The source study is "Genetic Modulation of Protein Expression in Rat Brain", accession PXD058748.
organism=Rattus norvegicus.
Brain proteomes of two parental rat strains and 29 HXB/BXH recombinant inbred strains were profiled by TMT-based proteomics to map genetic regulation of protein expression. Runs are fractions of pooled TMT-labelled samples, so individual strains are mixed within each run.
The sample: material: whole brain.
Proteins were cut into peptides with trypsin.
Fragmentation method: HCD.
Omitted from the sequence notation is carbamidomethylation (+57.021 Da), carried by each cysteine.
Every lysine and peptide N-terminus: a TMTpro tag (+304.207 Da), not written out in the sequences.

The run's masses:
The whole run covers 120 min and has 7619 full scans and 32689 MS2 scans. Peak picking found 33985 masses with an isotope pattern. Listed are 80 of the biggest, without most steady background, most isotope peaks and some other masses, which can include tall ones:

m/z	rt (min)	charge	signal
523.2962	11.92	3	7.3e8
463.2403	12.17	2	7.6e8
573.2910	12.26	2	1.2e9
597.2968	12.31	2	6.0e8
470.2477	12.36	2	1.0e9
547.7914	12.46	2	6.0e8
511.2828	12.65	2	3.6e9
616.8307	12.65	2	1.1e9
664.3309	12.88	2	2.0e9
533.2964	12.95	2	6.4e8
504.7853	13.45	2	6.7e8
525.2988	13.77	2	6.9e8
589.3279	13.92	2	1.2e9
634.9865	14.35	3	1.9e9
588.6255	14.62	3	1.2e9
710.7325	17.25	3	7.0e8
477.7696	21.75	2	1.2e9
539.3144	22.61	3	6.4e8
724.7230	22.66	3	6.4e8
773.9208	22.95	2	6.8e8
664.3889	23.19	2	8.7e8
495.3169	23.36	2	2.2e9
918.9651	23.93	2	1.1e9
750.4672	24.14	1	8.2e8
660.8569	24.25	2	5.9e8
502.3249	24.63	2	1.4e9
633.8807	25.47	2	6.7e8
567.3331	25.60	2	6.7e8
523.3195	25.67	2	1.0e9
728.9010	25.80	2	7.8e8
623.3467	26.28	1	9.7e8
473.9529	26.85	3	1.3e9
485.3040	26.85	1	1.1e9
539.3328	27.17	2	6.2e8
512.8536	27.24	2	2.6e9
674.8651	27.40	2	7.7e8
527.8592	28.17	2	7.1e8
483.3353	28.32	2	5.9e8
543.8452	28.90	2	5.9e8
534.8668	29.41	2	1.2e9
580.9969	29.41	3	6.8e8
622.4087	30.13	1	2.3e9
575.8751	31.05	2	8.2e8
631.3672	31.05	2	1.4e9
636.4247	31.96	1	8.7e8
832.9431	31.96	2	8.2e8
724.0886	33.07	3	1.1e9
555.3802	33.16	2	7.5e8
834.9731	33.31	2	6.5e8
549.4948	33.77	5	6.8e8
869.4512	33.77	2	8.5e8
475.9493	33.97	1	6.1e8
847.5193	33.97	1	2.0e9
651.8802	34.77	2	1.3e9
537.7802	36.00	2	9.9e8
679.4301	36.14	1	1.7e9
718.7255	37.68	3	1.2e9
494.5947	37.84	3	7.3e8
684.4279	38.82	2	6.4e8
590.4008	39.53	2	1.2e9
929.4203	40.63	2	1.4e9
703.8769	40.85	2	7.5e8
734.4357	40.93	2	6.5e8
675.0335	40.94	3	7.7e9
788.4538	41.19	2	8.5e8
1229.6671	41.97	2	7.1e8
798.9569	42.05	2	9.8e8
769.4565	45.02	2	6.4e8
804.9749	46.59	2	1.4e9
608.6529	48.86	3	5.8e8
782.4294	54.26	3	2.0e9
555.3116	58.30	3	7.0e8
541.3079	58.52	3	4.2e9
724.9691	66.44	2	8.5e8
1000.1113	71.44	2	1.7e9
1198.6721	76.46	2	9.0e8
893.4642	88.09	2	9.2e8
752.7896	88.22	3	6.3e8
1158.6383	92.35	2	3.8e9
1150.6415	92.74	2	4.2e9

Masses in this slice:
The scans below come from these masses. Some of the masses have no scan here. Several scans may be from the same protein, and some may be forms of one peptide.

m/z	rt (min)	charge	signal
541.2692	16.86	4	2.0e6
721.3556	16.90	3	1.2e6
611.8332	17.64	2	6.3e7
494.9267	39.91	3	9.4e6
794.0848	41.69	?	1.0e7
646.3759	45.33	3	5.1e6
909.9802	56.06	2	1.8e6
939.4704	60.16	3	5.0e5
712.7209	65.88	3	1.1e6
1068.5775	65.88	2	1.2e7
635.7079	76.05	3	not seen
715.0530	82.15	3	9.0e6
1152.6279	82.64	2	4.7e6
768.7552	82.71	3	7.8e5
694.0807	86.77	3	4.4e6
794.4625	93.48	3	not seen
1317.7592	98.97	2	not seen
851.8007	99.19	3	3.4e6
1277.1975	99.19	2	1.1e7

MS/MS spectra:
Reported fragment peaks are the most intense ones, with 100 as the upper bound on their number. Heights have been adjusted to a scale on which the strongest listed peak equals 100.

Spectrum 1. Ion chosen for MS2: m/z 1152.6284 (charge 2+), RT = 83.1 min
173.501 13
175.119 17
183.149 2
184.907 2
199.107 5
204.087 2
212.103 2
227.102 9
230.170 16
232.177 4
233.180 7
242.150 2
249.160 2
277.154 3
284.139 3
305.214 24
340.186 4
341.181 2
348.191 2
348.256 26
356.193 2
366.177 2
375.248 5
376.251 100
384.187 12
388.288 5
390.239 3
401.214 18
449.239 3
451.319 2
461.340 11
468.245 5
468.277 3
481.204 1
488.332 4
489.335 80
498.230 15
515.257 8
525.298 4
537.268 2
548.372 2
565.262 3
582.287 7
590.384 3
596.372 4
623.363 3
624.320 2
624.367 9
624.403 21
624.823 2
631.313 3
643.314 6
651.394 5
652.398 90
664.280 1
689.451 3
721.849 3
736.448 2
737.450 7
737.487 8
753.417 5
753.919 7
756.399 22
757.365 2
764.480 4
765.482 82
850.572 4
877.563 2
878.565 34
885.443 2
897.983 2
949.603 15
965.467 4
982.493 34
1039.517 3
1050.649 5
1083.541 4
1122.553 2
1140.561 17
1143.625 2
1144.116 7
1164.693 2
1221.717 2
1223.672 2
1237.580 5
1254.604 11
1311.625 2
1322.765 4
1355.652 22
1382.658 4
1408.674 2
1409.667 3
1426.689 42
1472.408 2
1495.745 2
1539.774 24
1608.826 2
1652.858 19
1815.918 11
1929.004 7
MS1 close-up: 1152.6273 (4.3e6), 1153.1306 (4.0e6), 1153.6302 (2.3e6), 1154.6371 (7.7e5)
Assignments: 175.119: y1, 401.214: y3, 515.257: y4, 643.314: y5, 756.399: y6, 885.443: y7, 982.493: y8, 1083.541: y9, 1140.561: y10, 1254.604: y11, 1355.652: y12, 1426.689: y13, 1539.774: y14, 1652.858: y15, 1815.918: y16, 1929.004: y17, 376.251: b1, 489.335: b2, 652.398: b3, 765.482: b4, 878.565: b5, 949.603: b6, 1050.649: b7, 1164.693: b8, 1221.717: b9, 1322.765: b10, 384.187: y3-NH3, 498.230: y4-NH3, 965.467: y8-NH3, 1122.553: y10-H2O, 1237.580: y11-NH3, 1408.674: y13-H2O, 1409.667: y13-NH3, 348.256: a1, 461.340: a2, 624.403: a3, 737.487: a4, 850.572: a5, 1143.625: p-H2O^2+, 1144.116: p-NH3^2+, 199.107: TP internal, 212.103: NP internal, 227.102: PE internal, 242.150: LQ internal, 249.160: LY-CO internal, 277.154: LY internal, 340.186: PEL internal, 356.193: LQN internal, 390.239: LYL internal, 468.245: PELQ internal, 582.287: PELQN internal, 305.214: whole tag
Best candidate: ALYLIATNGTPELQNPER (0.99)
Protein: Serine/threonine-protein kinase PAK 3 (Pak3, Q62829)

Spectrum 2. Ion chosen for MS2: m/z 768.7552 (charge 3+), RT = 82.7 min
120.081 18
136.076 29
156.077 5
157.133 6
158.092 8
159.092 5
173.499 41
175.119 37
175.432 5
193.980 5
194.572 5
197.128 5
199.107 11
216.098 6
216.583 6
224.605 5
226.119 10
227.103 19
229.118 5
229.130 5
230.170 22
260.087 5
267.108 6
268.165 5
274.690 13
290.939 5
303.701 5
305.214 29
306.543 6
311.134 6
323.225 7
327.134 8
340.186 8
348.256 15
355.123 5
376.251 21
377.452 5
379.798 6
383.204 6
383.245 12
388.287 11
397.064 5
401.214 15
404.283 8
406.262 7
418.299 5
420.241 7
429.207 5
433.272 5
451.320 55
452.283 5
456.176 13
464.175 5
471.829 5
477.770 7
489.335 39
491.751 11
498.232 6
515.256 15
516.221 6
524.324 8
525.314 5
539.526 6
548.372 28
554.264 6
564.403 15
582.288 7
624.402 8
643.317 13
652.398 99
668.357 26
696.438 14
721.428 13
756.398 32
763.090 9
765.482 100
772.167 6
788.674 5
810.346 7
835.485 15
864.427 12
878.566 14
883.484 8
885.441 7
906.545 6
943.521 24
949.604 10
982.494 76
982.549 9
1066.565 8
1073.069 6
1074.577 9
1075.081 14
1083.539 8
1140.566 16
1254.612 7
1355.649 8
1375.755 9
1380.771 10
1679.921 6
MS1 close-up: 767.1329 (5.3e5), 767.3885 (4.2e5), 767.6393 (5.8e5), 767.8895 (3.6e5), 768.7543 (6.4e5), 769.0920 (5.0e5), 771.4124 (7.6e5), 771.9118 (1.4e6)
The same neutral mass as scan 1, at another charge and at about the same time. The peaks in common include that scan's y5, y6, y7, y8, y9, y10, y11 and y12.
Assignments: 175.119: y1, 401.214: y3, 515.256: y4, 643.317: y5, 756.398: y6, 885.441: y7, 982.494: y8, 491.751: y8^2+, 1083.539: y9, 1140.566: y10, 1254.612: y11, 1355.649: y12, 376.251: b1, 489.335: b2, 652.398: b3, 765.482: b4, 878.566: b5, 949.604: b6, 158.092: y1-NH3, 383.204: y3-H2O, 498.232: y4-NH3, 348.256: a1, 624.402: a3, 199.107: TP internal, 216.098: TN internal, 227.103: PE internal, 340.186: PEL internal, 582.288: PELQN internal, 136.076: immonium Y, 305.214: whole tag
Best candidate: ALYLIATNGTPELQNPER (0.99)
Protein: Serine/threonine-protein kinase PAK 3 (Pak3, Q62829)

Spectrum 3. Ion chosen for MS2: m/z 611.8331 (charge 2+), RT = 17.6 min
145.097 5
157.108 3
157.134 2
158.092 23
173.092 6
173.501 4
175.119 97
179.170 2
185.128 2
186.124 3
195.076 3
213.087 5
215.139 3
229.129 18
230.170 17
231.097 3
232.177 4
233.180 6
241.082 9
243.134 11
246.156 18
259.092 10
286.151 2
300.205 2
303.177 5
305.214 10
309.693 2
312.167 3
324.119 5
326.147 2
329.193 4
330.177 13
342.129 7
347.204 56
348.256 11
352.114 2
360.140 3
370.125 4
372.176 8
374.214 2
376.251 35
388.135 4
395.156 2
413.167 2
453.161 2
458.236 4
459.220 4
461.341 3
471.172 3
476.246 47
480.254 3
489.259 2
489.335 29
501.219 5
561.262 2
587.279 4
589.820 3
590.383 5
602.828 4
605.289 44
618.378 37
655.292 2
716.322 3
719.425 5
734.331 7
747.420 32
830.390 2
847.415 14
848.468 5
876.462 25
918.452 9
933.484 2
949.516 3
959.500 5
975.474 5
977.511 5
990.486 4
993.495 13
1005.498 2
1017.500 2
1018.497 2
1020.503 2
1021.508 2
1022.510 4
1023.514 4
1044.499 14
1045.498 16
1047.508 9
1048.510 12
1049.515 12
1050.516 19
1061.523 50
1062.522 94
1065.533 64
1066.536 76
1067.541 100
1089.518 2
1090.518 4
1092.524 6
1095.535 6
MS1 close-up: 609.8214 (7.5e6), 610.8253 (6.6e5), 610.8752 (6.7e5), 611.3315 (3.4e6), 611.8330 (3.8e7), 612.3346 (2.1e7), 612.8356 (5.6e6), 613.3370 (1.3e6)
Assignments: 175.119: y1, 246.156: y2, 347.204: y3, 476.246: y4, 605.289: y5, 734.331: y6, 847.415: y7, 376.251: b1, 489.335: b2, 618.378: b3, 747.420: b4, 876.462: b5, 977.511: b6, 157.108: y1-H2O, 158.092: y1-NH3, 229.129: y2-NH3, 329.193: y3-H2O, 330.177: y3-NH3, 458.236: y4-H2O, 459.220: y4-NH3, 587.279: y5-H2O, 716.322: y6-H2O, 830.390: y7-NH3, 959.500: b6-H2O, 348.256: a1, 461.341: a2, 590.383: a3, 719.425: a4, 848.468: a5, 949.516: a6, 602.828: p-H2O^2+, 145.097: TA-CO internal, 173.092: TA internal, 213.087: ET-H2O internal, 215.139: LE-CO internal, 231.097: ET internal, 241.082: EE-H2O internal, 243.134: LE internal, 259.092: EE internal, 342.129: EET-H2O internal, 360.140: EET internal, 370.125: EEE-H2O internal, 372.176: LEE internal, 388.135: EEE internal, 501.219: LEEE internal, 305.214: whole tag
Best candidate: ALEEETAR (0.99)
Protein: Membrane-associated phosphatidylinositol transfer protein 1 (Pitpnm1, Q5U2N3)

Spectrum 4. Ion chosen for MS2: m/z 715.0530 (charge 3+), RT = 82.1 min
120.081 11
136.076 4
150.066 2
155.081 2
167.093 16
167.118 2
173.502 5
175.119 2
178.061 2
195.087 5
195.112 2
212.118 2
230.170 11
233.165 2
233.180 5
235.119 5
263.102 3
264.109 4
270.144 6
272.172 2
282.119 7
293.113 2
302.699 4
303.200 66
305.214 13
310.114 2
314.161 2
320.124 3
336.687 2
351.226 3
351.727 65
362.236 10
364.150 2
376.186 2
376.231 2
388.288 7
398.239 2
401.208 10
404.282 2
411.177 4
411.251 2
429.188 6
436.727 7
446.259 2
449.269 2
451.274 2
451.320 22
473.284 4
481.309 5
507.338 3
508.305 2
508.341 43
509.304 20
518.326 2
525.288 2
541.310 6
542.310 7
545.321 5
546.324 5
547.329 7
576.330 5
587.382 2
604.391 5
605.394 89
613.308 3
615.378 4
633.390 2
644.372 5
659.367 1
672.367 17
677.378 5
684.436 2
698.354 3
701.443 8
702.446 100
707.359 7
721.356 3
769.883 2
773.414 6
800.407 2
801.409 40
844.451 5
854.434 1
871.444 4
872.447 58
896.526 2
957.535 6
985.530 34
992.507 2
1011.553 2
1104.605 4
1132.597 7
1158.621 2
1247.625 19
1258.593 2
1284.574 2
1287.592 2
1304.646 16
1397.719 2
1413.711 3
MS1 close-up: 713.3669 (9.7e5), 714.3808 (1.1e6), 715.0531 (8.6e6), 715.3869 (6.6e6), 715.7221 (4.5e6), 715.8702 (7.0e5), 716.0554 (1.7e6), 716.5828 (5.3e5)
Assignments: 451.320: y1, 508.341: y2, 605.394: y3, 303.200: y3^2+, 702.446: y4, 351.727: y4^2+, 896.526: y6, 1011.553: y7, 1158.621: y8, 362.236: b1, 509.304: b2, 672.367: b3, 801.409: b4, 872.447: b5, 985.530: b6, 1132.597: b7, 1247.625: b8, 1304.646: b9, 721.356: b10^2+, 769.883: b11^2+, 587.382: y3-H2O, 684.436: y4-H2O, 854.434: b5-H2O, 481.309: a2, 644.372: a3, 773.414: a4, 844.451: a5, 957.535: a6, 1104.605: a7, 155.081: PG internal, 167.093: GH-CO internal, 167.118: PP-CO internal, 195.087: GH internal, 195.112: PP internal, 235.119: HP internal, 263.102: FD internal, 293.113: YE internal, 310.114: DGH internal, 320.124: FDG internal, 364.150: YEA internal, 376.186: LFD internal, 120.081: immonium F, 136.076: immonium Y, 305.214: whole tag
Best candidate: GFYEALFDGHPPGK (0.99)
Protein: Isoform 2 of Elongation factor 1-delta (Eef1d, Q68FR9-2) (or a close relative)

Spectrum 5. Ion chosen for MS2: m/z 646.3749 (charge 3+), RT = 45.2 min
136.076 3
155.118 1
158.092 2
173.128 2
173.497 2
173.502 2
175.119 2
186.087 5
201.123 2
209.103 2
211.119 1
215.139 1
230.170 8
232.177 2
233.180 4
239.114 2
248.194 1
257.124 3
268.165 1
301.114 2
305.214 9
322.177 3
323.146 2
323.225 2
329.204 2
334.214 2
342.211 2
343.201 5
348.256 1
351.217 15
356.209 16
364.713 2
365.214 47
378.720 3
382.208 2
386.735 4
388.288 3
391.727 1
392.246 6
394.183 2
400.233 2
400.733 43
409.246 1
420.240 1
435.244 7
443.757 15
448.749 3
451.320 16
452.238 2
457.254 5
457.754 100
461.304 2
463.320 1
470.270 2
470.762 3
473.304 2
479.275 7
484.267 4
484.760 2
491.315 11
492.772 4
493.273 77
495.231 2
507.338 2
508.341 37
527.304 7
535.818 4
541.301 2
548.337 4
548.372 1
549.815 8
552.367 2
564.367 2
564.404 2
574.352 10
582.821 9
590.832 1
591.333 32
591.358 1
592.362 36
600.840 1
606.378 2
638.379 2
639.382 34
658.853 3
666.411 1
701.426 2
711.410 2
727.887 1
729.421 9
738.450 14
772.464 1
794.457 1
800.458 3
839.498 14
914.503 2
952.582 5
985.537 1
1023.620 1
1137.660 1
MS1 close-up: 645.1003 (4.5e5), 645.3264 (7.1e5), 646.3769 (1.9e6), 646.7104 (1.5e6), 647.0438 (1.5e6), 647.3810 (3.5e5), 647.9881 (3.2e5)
Assignments: 451.320: y1, 508.341: y2, 639.382: y3, 738.450: y4, 839.498: y5, 952.582: y6, 1023.620: y7, 1137.660: y8, 392.246: b1, 491.315: b2, 592.362: b3, 729.421: b4, 365.214: b4^2+, 800.458: b5, 400.733: b5^2+, 914.503: b6, 457.754: b6^2+, 985.537: b7, 493.273: b7^2+, 549.815: b8^2+, 473.304: b2-H2O, 574.352: b3-H2O, 711.410: b4-H2O, 356.209: b4-H2O^2+, 391.727: b5-H2O^2+, 448.749: b6-H2O^2+, 484.267: b7-H2O^2+, 484.760: b7-NH3^2+, 541.301: b8-NH3^2+, 591.333: b9-H2O^2+, 463.320: a2, 564.367: a3, 701.426: a4, 772.464: a5, 158.092: AN-CO internal, 173.128: VT-CO internal, 186.087: AN internal, 201.123: VT internal, 209.103: HA internal, 211.119: TH-CO internal, 215.139: LT internal, 239.114: TH internal, 257.124: ANA internal, 323.146: HAN internal, 394.183: HANA internal, 305.214: whole tag
Best candidate: SVTHANALTVMGK (0.99)
Protein: Band 3 anion transport protein (Slc4a1, P23562)

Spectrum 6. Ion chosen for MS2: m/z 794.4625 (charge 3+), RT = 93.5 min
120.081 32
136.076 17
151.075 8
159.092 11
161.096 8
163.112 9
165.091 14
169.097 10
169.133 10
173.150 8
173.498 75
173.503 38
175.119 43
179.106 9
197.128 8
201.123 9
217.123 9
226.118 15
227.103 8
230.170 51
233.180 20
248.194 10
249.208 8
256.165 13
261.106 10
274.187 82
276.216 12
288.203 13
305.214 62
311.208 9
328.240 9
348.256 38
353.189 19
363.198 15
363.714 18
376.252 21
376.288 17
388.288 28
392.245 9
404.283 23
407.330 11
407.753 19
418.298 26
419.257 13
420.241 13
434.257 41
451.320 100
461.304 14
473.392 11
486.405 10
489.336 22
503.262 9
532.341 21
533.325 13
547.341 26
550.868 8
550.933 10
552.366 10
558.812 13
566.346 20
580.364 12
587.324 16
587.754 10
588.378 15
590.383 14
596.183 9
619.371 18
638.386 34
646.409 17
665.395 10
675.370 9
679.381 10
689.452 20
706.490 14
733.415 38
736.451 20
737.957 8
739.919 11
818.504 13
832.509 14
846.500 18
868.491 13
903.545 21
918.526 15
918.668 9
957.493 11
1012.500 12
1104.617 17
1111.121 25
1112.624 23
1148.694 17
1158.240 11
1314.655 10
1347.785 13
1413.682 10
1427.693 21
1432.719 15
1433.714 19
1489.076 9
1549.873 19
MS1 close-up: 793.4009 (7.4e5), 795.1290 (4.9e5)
Assignments: 451.320: y1, 706.490: y3, 1148.694: y7, 1347.785: y9, 739.919: y10^2+, 1549.873: y11, 868.491: y13^2+, 434.257: b1, 547.341: b2, 646.409: b3, 832.509: b5, 903.545: b6, 818.504: y4-NH3, 665.395: y9-H2O^2+, 305.214: whole tag
Best candidate: EIVSVAMAQALEEVRK (0.99)
Protein: Golgin subfamily A member 1 (Golga1, A6JEW1)

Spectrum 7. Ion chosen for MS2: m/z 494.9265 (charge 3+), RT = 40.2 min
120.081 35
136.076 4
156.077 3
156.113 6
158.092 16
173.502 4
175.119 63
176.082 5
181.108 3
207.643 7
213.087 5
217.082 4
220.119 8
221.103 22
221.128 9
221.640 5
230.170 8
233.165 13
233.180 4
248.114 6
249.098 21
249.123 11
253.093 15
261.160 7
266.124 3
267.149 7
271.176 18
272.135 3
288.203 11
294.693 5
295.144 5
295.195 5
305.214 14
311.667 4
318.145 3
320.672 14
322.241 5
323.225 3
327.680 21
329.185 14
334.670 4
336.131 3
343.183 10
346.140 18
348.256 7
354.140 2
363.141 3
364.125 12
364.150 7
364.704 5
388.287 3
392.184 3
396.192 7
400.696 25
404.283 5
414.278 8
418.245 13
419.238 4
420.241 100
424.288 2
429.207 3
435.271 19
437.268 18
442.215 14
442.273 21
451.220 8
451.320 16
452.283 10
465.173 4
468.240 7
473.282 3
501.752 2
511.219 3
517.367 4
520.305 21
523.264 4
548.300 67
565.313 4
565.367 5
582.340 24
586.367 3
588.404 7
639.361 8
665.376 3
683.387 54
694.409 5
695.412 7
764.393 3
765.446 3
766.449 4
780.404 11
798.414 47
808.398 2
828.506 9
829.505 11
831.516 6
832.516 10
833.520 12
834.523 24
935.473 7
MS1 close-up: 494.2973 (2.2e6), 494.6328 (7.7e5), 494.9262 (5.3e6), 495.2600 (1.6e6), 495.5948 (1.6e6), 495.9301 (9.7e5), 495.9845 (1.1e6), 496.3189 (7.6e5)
Assignments: 175.119: y1, 288.203: y2, 435.271: y3, 582.340: y4, 683.387: y5, 798.414: y6, 935.473: y7, 468.240: y7^2+, 420.241: b1, 548.300: b2, 343.183: b3^2+, 400.696: b4^2+, 451.220: b5^2+, 158.092: y1-NH3, 271.176: y2-NH3, 418.245: y3-NH3, 565.313: y4-NH3, 665.376: y5-H2O, 780.404: y6-H2O, 523.264: y8-H2O^2+, 334.670: b3-NH3^2+, 392.184: b4-NH3^2+, 442.215: b5-H2O^2+, 520.305: a2, 217.082: DT internal, 221.128: TF-CO internal, 233.165: FL-CO internal, 249.123: TF internal, 253.093: HD internal, 261.160: FL internal, 266.124: QH internal, 267.149: FF-CO internal, 295.144: FF internal, 336.131: HDT-H2O internal, 346.140: DTF-H2O internal, 354.140: HDT internal, 364.150: DTF internal, 396.192: TFF internal, 511.219: DTFF internal, 120.081: immonium F, 305.214: whole tag
Best candidate: DQHDTFFLR (0.99)
Protein: Phenylalanine--tRNA ligase alpha subunit (Farsa, Q505J8)

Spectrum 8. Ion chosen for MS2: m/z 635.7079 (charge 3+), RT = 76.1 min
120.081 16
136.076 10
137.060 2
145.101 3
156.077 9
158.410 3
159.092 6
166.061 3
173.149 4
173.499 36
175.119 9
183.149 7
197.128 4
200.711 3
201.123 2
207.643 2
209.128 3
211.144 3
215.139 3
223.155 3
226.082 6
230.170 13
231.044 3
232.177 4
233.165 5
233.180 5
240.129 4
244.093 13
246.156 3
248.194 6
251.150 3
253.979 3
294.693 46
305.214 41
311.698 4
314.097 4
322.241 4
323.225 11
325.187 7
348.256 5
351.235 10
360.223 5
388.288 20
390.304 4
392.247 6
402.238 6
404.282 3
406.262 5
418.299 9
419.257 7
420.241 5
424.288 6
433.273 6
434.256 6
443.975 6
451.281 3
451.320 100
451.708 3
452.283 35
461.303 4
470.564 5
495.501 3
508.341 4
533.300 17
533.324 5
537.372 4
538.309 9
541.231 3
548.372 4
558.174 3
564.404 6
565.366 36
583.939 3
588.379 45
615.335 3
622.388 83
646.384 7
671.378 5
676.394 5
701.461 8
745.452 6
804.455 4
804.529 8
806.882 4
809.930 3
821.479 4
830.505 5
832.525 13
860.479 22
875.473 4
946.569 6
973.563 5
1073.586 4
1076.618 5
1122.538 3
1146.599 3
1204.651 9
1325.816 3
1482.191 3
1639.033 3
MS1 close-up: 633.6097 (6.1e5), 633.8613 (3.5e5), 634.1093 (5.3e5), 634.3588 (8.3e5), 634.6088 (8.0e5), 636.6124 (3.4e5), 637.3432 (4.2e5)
Assignments: 451.320: y1, 588.379: y2, 294.693: y2^2+, 701.461: y3, 351.235: y3^2+, 830.505: y4, 1073.586: y6, 452.283: b1, 565.366: b2, 622.388: b3, 832.525: b5, 946.569: b6, 1204.651: b8, 424.288: a1, 537.372: a2, 804.529: a5, 183.149: PL-CO internal, 211.144: PL internal, 223.155: LH-CO internal, 226.082: NE-H2O internal, 244.093: NE internal, 251.150: LH internal, 325.187: PLN internal, 120.081: immonium F, 305.214: whole tag
Best candidate: FLGPLNEELHK (0.99)
Protein: UDP-glucose glycoprotein glucosyltransferase 2 (ENSRNOG00000063112, A0A8I6AAP2)

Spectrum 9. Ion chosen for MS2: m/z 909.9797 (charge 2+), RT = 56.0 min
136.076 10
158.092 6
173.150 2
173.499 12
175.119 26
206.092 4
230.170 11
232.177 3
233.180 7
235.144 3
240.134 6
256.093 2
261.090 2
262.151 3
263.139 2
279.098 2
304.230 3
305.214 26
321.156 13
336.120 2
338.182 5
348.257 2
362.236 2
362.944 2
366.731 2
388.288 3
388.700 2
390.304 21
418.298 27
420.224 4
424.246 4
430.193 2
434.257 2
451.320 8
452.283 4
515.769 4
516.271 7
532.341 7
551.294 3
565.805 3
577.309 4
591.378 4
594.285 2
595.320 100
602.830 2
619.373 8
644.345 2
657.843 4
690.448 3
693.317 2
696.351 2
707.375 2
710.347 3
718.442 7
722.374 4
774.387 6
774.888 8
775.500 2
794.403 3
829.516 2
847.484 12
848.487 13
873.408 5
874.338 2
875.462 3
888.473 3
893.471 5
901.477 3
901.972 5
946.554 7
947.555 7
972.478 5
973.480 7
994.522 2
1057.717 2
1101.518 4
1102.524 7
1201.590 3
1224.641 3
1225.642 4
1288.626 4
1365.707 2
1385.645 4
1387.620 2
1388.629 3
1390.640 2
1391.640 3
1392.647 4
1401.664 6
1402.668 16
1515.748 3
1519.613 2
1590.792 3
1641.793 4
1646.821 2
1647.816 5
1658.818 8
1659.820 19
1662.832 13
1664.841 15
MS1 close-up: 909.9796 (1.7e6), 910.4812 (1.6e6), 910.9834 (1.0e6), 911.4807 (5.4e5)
Assignments: 175.119: y1, 338.182: y2, 595.320: y5, 710.347: y6, 873.408: y7, 972.478: y8, 1101.518: y9, 1401.664: y12, 418.298: b1, 532.341: b2, 619.373: b3, 718.442: b4, 847.484: b5, 946.554: b6, 1224.641: b8, 158.092: y1-NH3, 321.156: y2-NH3, 420.224: y3-NH3, 577.309: y5-H2O, 693.317: y6-NH3, 390.304: a1, 591.378: a3, 690.448: a4, 235.144: VY-CO internal, 263.139: VY internal, 279.098: YD internal, 336.120: YDG internal, 430.193: NSVE internal, 136.076: immonium Y, 305.214: whole tag, 848.487: b5 isotope, 947.555: b6 isotope
Best candidate: INSVEVYDGTVYR (0.99)
Protein: Inactive tyrosine-protein kinase 7 (Ptk7, A0A8I6ALM9)

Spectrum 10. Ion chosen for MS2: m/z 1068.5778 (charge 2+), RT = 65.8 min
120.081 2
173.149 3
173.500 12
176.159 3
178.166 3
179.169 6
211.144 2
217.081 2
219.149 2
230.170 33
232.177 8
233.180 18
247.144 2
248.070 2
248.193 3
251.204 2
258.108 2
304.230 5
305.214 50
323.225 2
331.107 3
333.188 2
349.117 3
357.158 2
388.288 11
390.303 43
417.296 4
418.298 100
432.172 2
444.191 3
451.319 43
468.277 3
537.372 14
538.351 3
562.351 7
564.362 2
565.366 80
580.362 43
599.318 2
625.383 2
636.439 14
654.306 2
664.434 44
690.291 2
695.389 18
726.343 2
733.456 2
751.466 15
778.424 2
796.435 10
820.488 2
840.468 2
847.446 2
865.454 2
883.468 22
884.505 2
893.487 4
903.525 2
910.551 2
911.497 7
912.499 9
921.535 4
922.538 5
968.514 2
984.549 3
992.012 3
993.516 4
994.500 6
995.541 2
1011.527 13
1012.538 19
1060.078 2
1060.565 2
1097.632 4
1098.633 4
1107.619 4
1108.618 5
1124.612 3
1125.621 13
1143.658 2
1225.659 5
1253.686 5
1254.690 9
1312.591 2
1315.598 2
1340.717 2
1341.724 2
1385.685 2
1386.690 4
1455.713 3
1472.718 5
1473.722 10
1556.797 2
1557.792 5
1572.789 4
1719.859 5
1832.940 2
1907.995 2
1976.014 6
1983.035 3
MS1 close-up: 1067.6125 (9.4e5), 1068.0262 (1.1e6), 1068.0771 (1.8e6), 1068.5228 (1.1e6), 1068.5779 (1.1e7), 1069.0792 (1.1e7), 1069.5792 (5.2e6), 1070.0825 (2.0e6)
Assignments: 451.319: y1, 580.362: y2, 695.389: y3, 796.435: y4, 883.468: y5, 1011.527: y6, 1124.612: y7, 1225.659: y8, 1385.685: y9, 1472.718: y10, 418.298: b1, 565.366: b2, 664.434: b3, 751.466: b4, 911.497: b5, 1012.538: b6, 1125.621: b7, 1253.686: b8, 1340.717: b9, 1556.797: b11, 562.351: y2-H2O, 778.424: y4-H2O, 865.454: y5-H2O, 993.516: y6-H2O, 994.500: y6-NH3, 733.456: b4-H2O, 893.487: b5-H2O, 1107.619: b7-H2O, 390.303: a1, 537.372: a2, 636.439: a3, 984.549: a6, 1097.632: a7, 217.081: TD internal, 219.149: FV-CO internal, 247.144: FV internal, 248.070: SC internal, 331.107: SCT-H2O internal, 349.117: SCT internal, 432.172: QSTD internal, 120.081: immonium F, 305.214: whole tag, 1098.633: a7 isotope, 1108.618: b7-H2O isotope, 1341.724: b9 isotope
Best candidate: LFVSCTIQSTDEK (0.99)
Protein: Acyl-coenzyme A thioesterase THEM4 (Them4, Q566R0)

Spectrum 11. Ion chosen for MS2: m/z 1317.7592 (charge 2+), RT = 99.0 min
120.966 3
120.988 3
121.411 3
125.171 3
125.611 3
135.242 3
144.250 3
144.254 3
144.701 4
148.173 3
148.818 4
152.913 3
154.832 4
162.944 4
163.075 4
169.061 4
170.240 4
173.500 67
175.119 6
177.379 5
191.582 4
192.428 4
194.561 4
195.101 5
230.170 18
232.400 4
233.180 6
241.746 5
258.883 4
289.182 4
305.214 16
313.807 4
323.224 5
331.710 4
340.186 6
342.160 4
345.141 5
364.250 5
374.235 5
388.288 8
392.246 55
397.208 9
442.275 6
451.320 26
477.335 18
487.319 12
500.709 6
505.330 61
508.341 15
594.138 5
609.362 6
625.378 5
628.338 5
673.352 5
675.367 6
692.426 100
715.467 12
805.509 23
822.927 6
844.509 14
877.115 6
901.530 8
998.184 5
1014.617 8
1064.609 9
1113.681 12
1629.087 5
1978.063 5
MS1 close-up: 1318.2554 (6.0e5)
Assignments: 451.320: y1, 508.341: y2, 692.426: y4, 805.509: y5, 1064.609: y7, 392.246: b1, 505.330: b2, 715.467: b4, 844.509: b5, 901.530: b6, 1014.617: b7, 1113.681: b8, 487.319: b2-H2O, 364.250: a1, 477.335: a2, 340.186: PLE internal, 345.141: QSE internal, 397.208: PLEG internal, 609.362: PLEGLV internal, 305.214: whole tag
Best candidate: SIPLEGLVQSELMQLPSGK (0.99)
Protein: Phenylalanine--tRNA ligase alpha subunit (Farsa, Q505J8)

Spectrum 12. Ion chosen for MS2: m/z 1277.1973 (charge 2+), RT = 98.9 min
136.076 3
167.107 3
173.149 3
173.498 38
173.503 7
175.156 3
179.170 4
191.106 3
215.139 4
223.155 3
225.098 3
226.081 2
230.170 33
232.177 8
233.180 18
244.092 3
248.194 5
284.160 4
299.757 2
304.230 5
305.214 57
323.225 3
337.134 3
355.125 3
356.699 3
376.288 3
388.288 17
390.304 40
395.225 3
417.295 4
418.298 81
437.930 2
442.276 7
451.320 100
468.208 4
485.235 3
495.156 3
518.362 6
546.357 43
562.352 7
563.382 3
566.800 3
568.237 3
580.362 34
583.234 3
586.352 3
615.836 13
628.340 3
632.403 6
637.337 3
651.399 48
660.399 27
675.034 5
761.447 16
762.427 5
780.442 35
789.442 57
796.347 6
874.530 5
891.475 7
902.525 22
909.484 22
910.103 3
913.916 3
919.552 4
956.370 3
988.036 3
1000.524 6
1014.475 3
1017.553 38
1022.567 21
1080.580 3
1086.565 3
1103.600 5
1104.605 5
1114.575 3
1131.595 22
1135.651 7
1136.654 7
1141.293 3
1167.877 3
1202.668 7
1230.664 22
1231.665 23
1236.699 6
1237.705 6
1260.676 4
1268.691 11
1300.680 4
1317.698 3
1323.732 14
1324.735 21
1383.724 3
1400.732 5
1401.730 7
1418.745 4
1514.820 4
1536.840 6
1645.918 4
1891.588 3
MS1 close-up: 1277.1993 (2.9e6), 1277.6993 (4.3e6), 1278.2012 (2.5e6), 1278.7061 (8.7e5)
Assignments: 451.320: y1, 580.362: y2, 651.399: y3, 780.442: y4, 909.484: y5, 1022.567: y6, 1135.651: y7, 1236.699: y8, 1323.732: y9, 1536.840: y11, 418.298: b1, 546.357: b2, 660.399: b3, 789.442: b4, 902.525: b5, 1017.553: b6, 1131.595: b7, 1230.664: b8, 1317.698: b9, 1418.745: b10, 562.352: y2-H2O, 762.427: y4-H2O, 891.475: y5-H2O, 1000.524: b6-NH3, 1114.575: b7-NH3, 1300.680: b9-NH3, 1400.732: b10-H2O, 390.304: a1, 518.362: a2, 632.403: a3, 761.447: a4, 874.530: a5, 1103.600: a7, 1202.668: a8, 1268.691: p-NH3^2+, 215.139: TL internal, 226.081: NE-H2O internal, 244.092: NE internal, 485.235: QNEL internal, 305.214: whole tag, 1104.605: a7 isotope, 1136.654: y7 isotope, 1231.665: b8 isotope, 1237.705: y8 isotope, 1324.735: y9 isotope, 1401.730: b10-H2O isotope
Best candidate: LQNELDNVSTLLEEAEK (0.99)
Protein: Myosin-10 (Myh10, Q9JLT0)

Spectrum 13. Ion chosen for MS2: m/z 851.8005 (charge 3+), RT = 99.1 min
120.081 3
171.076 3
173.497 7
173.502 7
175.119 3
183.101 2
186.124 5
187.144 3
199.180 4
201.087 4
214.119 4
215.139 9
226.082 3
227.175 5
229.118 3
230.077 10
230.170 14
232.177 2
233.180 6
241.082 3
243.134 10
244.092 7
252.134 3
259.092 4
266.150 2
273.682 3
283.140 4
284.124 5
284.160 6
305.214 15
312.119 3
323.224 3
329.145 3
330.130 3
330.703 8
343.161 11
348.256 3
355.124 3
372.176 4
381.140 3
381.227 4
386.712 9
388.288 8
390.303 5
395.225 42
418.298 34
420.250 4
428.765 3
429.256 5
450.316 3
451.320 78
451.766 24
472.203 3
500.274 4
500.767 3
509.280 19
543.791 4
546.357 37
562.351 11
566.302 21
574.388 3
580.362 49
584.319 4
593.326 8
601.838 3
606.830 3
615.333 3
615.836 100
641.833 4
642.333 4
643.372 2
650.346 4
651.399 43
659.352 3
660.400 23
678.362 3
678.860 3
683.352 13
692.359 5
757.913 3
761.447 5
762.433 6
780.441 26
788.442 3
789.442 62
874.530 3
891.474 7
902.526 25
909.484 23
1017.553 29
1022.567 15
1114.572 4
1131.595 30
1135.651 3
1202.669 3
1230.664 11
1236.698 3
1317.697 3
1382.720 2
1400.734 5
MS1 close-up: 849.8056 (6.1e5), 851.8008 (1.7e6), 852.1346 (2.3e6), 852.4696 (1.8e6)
Same neutral mass as scan 12, in a different charge state and at about the same time. The peaks in common include scan 12's y1, y2, y3, y4, y5, y6, y7 and y8.
Assignments: 451.320: y1, 580.362: y2, 651.399: y3, 780.441: y4, 909.484: y5, 1022.567: y6, 1135.651: y7, 1236.698: y8, 418.298: b1, 546.357: b2, 660.400: b3, 789.442: b4, 902.526: b5, 1017.553: b6, 1131.595: b7, 1230.664: b8, 1317.697: b9, 562.351: y2-H2O, 762.433: y4-H2O, 891.474: y5-H2O, 643.372: b3-NH3, 1114.572: b7-NH3, 1400.734: b10-H2O, 390.303: a1, 761.447: a4, 874.530: a5, 1202.669: a8, 186.124: NV-CO internal, 187.144: TL-CO internal, 199.180: LL-CO internal, 201.087: EA internal, 214.119: NV internal, 215.139: TL internal, 226.082: NE-H2O internal, 227.175: LL internal, 229.118: LD internal, 230.077: DN internal, 241.082: EE-H2O internal, 243.134: EL internal, 244.092: NE internal, 259.092: EE internal, 312.119: EEA-H2O internal, 329.145: DNV internal, 330.130: EEA internal, 343.161: LDN internal, 372.176: LEE internal, 472.203: NELD internal, 305.214: whole tag
Best candidate: LQNELDNVSTLLEEAEK (0.99)
Protein: Myosin-10 (Myh10, Q9JLT0)

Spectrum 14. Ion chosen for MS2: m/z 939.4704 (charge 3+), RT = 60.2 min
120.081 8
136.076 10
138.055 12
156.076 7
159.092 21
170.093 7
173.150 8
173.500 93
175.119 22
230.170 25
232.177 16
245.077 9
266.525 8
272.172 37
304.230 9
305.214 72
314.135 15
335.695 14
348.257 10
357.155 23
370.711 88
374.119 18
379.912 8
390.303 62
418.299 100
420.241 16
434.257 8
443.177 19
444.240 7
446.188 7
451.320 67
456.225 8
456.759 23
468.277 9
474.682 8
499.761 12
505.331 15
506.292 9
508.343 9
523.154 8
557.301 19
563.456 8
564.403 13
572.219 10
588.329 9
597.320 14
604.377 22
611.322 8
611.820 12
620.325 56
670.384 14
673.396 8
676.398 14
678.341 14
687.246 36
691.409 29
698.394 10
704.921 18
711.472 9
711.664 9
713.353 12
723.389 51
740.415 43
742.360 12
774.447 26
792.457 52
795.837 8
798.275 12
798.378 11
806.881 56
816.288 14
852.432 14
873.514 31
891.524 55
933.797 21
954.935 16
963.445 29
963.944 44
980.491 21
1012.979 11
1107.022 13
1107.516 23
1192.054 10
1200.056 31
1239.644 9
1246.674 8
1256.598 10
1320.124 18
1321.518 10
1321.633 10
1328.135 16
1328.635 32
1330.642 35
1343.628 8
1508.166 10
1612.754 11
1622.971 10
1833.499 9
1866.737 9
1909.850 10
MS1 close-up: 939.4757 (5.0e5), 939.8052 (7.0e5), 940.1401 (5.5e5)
Assignments: 175.119: y1, 272.172: y2, 740.415: y6, 370.711: y6^2+, 1239.644: y10, 620.325: y10^2+, 742.360: y12^2+, 1612.754: y13, 806.881: y13^2+, 963.445: y16^2+, 1012.979: y17^2+, 1107.022: y19^2+, 1200.056: y20^2+, 418.299: b1, 604.377: b2, 691.409: b3, 792.457: b4, 891.524: b5, 723.389: y6-NH3, 852.432: y7-NH3, 980.491: y8-NH3, 611.322: y10-H2O^2+, 954.935: y16-NH3^2+, 673.396: b3-H2O, 774.447: b4-H2O, 873.514: b5-H2O, 390.303: a1, 933.797: p-NH3^3+, 245.077: DE internal, 314.135: PTD internal, 374.119: DEE internal, 443.177: PTDE internal, 572.219: PTDEE internal, 687.246: PTDEED internal, 159.092: immonium W, 305.214: whole tag, 963.944: y16^2+ isotope, 1107.516: y19^2+ isotope
Best candidate: IWSTVPTDEEDEIQEPTNRPR (0.99)
Protein: Ribosome biogenesis protein WDR12 (Wdr12, P61480)

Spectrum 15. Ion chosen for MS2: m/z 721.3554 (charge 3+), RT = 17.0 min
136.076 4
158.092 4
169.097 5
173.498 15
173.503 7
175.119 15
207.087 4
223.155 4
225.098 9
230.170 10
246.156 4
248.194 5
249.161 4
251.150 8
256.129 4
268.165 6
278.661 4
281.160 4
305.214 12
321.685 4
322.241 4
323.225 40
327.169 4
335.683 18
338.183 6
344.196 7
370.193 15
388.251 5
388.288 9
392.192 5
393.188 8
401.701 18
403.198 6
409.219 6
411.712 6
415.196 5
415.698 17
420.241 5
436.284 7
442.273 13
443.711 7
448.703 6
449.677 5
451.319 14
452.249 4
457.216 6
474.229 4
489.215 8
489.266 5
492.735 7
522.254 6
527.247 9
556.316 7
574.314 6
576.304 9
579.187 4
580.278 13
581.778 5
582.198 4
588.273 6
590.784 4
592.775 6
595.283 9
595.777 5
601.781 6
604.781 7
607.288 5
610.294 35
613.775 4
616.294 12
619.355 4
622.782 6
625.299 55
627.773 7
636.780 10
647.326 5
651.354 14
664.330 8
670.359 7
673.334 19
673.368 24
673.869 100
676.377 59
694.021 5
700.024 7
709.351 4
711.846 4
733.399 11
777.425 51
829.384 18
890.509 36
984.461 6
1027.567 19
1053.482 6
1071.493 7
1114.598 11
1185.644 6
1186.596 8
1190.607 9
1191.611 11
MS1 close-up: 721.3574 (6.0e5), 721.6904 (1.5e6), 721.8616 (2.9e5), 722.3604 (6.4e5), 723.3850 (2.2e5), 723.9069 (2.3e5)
Assignments: 175.119: y1, 246.156: y2, 409.219: y3, 676.377: y6, 777.425: y7, 890.509: y8, 1027.567: y9, 1114.598: y10, 1185.644: y11, 442.273: b1, 556.316: b2, 278.661: b2^2+, 670.359: b3, 335.683: b3^2+, 415.698: b4^2+, 489.215: b5^2+, 636.780: b8^2+, 158.092: y1-NH3, 392.192: y3-NH3, 327.169: b3-NH3^2+, 984.461: b6-CH4SO, 1071.493: b7-CH4SO, 627.773: b8-H2O^2+, 700.024: p-CH4SO^3+, 268.165: PAV internal, 338.183: SHL internal, 136.076: immonium Y, 305.214: whole tag
Best candidate: HNNCM[+15.9949]ASHLTPAVYAR (0.99)
Protein: Creatine kinase U-type, mitochondrial (Ckmt1, P25809)

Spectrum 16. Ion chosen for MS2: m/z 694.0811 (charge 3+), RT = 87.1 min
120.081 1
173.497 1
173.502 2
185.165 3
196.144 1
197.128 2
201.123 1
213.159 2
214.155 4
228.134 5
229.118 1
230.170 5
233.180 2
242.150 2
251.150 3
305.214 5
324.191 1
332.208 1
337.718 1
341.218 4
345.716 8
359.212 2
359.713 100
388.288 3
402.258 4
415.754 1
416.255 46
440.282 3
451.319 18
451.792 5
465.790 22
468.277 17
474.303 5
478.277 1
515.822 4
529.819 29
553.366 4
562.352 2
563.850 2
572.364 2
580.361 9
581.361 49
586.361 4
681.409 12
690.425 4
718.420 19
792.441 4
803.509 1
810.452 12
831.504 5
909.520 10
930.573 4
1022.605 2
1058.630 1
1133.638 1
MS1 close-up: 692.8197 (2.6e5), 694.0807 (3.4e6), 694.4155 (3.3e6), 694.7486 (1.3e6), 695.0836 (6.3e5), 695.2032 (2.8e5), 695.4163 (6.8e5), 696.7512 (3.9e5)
Assignments: 451.319: y1, 580.361: y2, 681.409: y3, 810.452: y4, 909.520: y5, 1022.605: y6, 468.277: b1, 581.361: b2, 718.420: b3, 359.713: b3^2+, 831.504: b4, 416.255: b4^2+, 930.573: b5, 465.790: b5^2+, 1058.630: b6, 529.819: b6^2+, 586.361: b7^2+, 562.352: y2-H2O, 792.441: y4-H2O, 1133.638: y7-NH3, 440.282: a1, 553.366: a2, 690.425: a3, 803.509: a4, 185.165: LV-CO internal, 201.123: VE-CO internal, 213.159: LV internal, 214.155: QI-CO internal, 228.134: VQ internal, 229.118: VE internal, 242.150: QI internal, 251.150: IH internal, 341.218: LVQ internal, 478.277: HLVQ internal, 305.214: whole tag
Best candidate: YIHLVQIVETEK (0.99)
Protein: Ras-specific guanine nucleotide-releasing factor 2 (Rasgrf2, Q99JE4)

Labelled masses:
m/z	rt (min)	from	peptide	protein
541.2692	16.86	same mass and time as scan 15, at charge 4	HNNCM[+15.9949]ASHLTPAVYAR	Ckmt1
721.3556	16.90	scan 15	HNNCM[+15.9949]ASHLTPAVYAR	Ckmt1
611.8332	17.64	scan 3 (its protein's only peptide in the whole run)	ALEEETAR	Pitpnm1 (rests on one peptide)
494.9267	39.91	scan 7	DQHDTFFLR	Farsa
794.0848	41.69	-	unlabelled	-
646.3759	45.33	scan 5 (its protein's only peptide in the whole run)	SVTHANALTVMGK	Slc4a1 (rests on one peptide)
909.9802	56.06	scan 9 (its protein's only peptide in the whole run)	INSVEVYDGTVYR	Ptk7 (rests on one peptide)
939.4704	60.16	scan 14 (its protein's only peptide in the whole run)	IWSTVPTDEEDEIQEPTNRPR	Wdr12 (rests on one peptide)
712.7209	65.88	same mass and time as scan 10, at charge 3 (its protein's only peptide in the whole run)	LFVSCTIQSTDEK	Them4 (rests on one peptide)
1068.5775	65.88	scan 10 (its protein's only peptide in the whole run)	LFVSCTIQSTDEK	Them4 (rests on one peptide)
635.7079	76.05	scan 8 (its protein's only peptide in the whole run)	FLGPLNEELHK	UDP-glucose glycoprotein glucosyltransferase 2 (A0A8I6AAP2) (rests on one peptide)
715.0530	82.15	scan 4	GFYEALFDGHPPGK	Eef1d (or a close relative)
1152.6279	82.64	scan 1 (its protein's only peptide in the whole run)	ALYLIATNGTPELQNPER	Pak3 (rests on one peptide)
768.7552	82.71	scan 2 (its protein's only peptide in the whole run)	ALYLIATNGTPELQNPER	Pak3 (rests on one peptide)
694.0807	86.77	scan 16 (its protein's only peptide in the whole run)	YIHLVQIVETEK	Rasgrf2 (rests on one peptide)
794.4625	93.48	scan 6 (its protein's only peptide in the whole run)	EIVSVAMAQALEEVRK	Golga1 (rests on one peptide)
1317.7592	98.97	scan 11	SIPLEGLVQSELMQLPSGK	Farsa
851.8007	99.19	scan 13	LQNELDNVSTLLEEAEK	Myh10
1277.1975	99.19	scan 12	LQNELDNVSTLLEEAEK	Myh10

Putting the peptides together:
- Scans 7 and 11: 2 peptides of Phenylalanine--tRNA ligase alpha subunit (Farsa, Q505J8). These scans cover residues 83-101 and 272-280 of its 508 residues.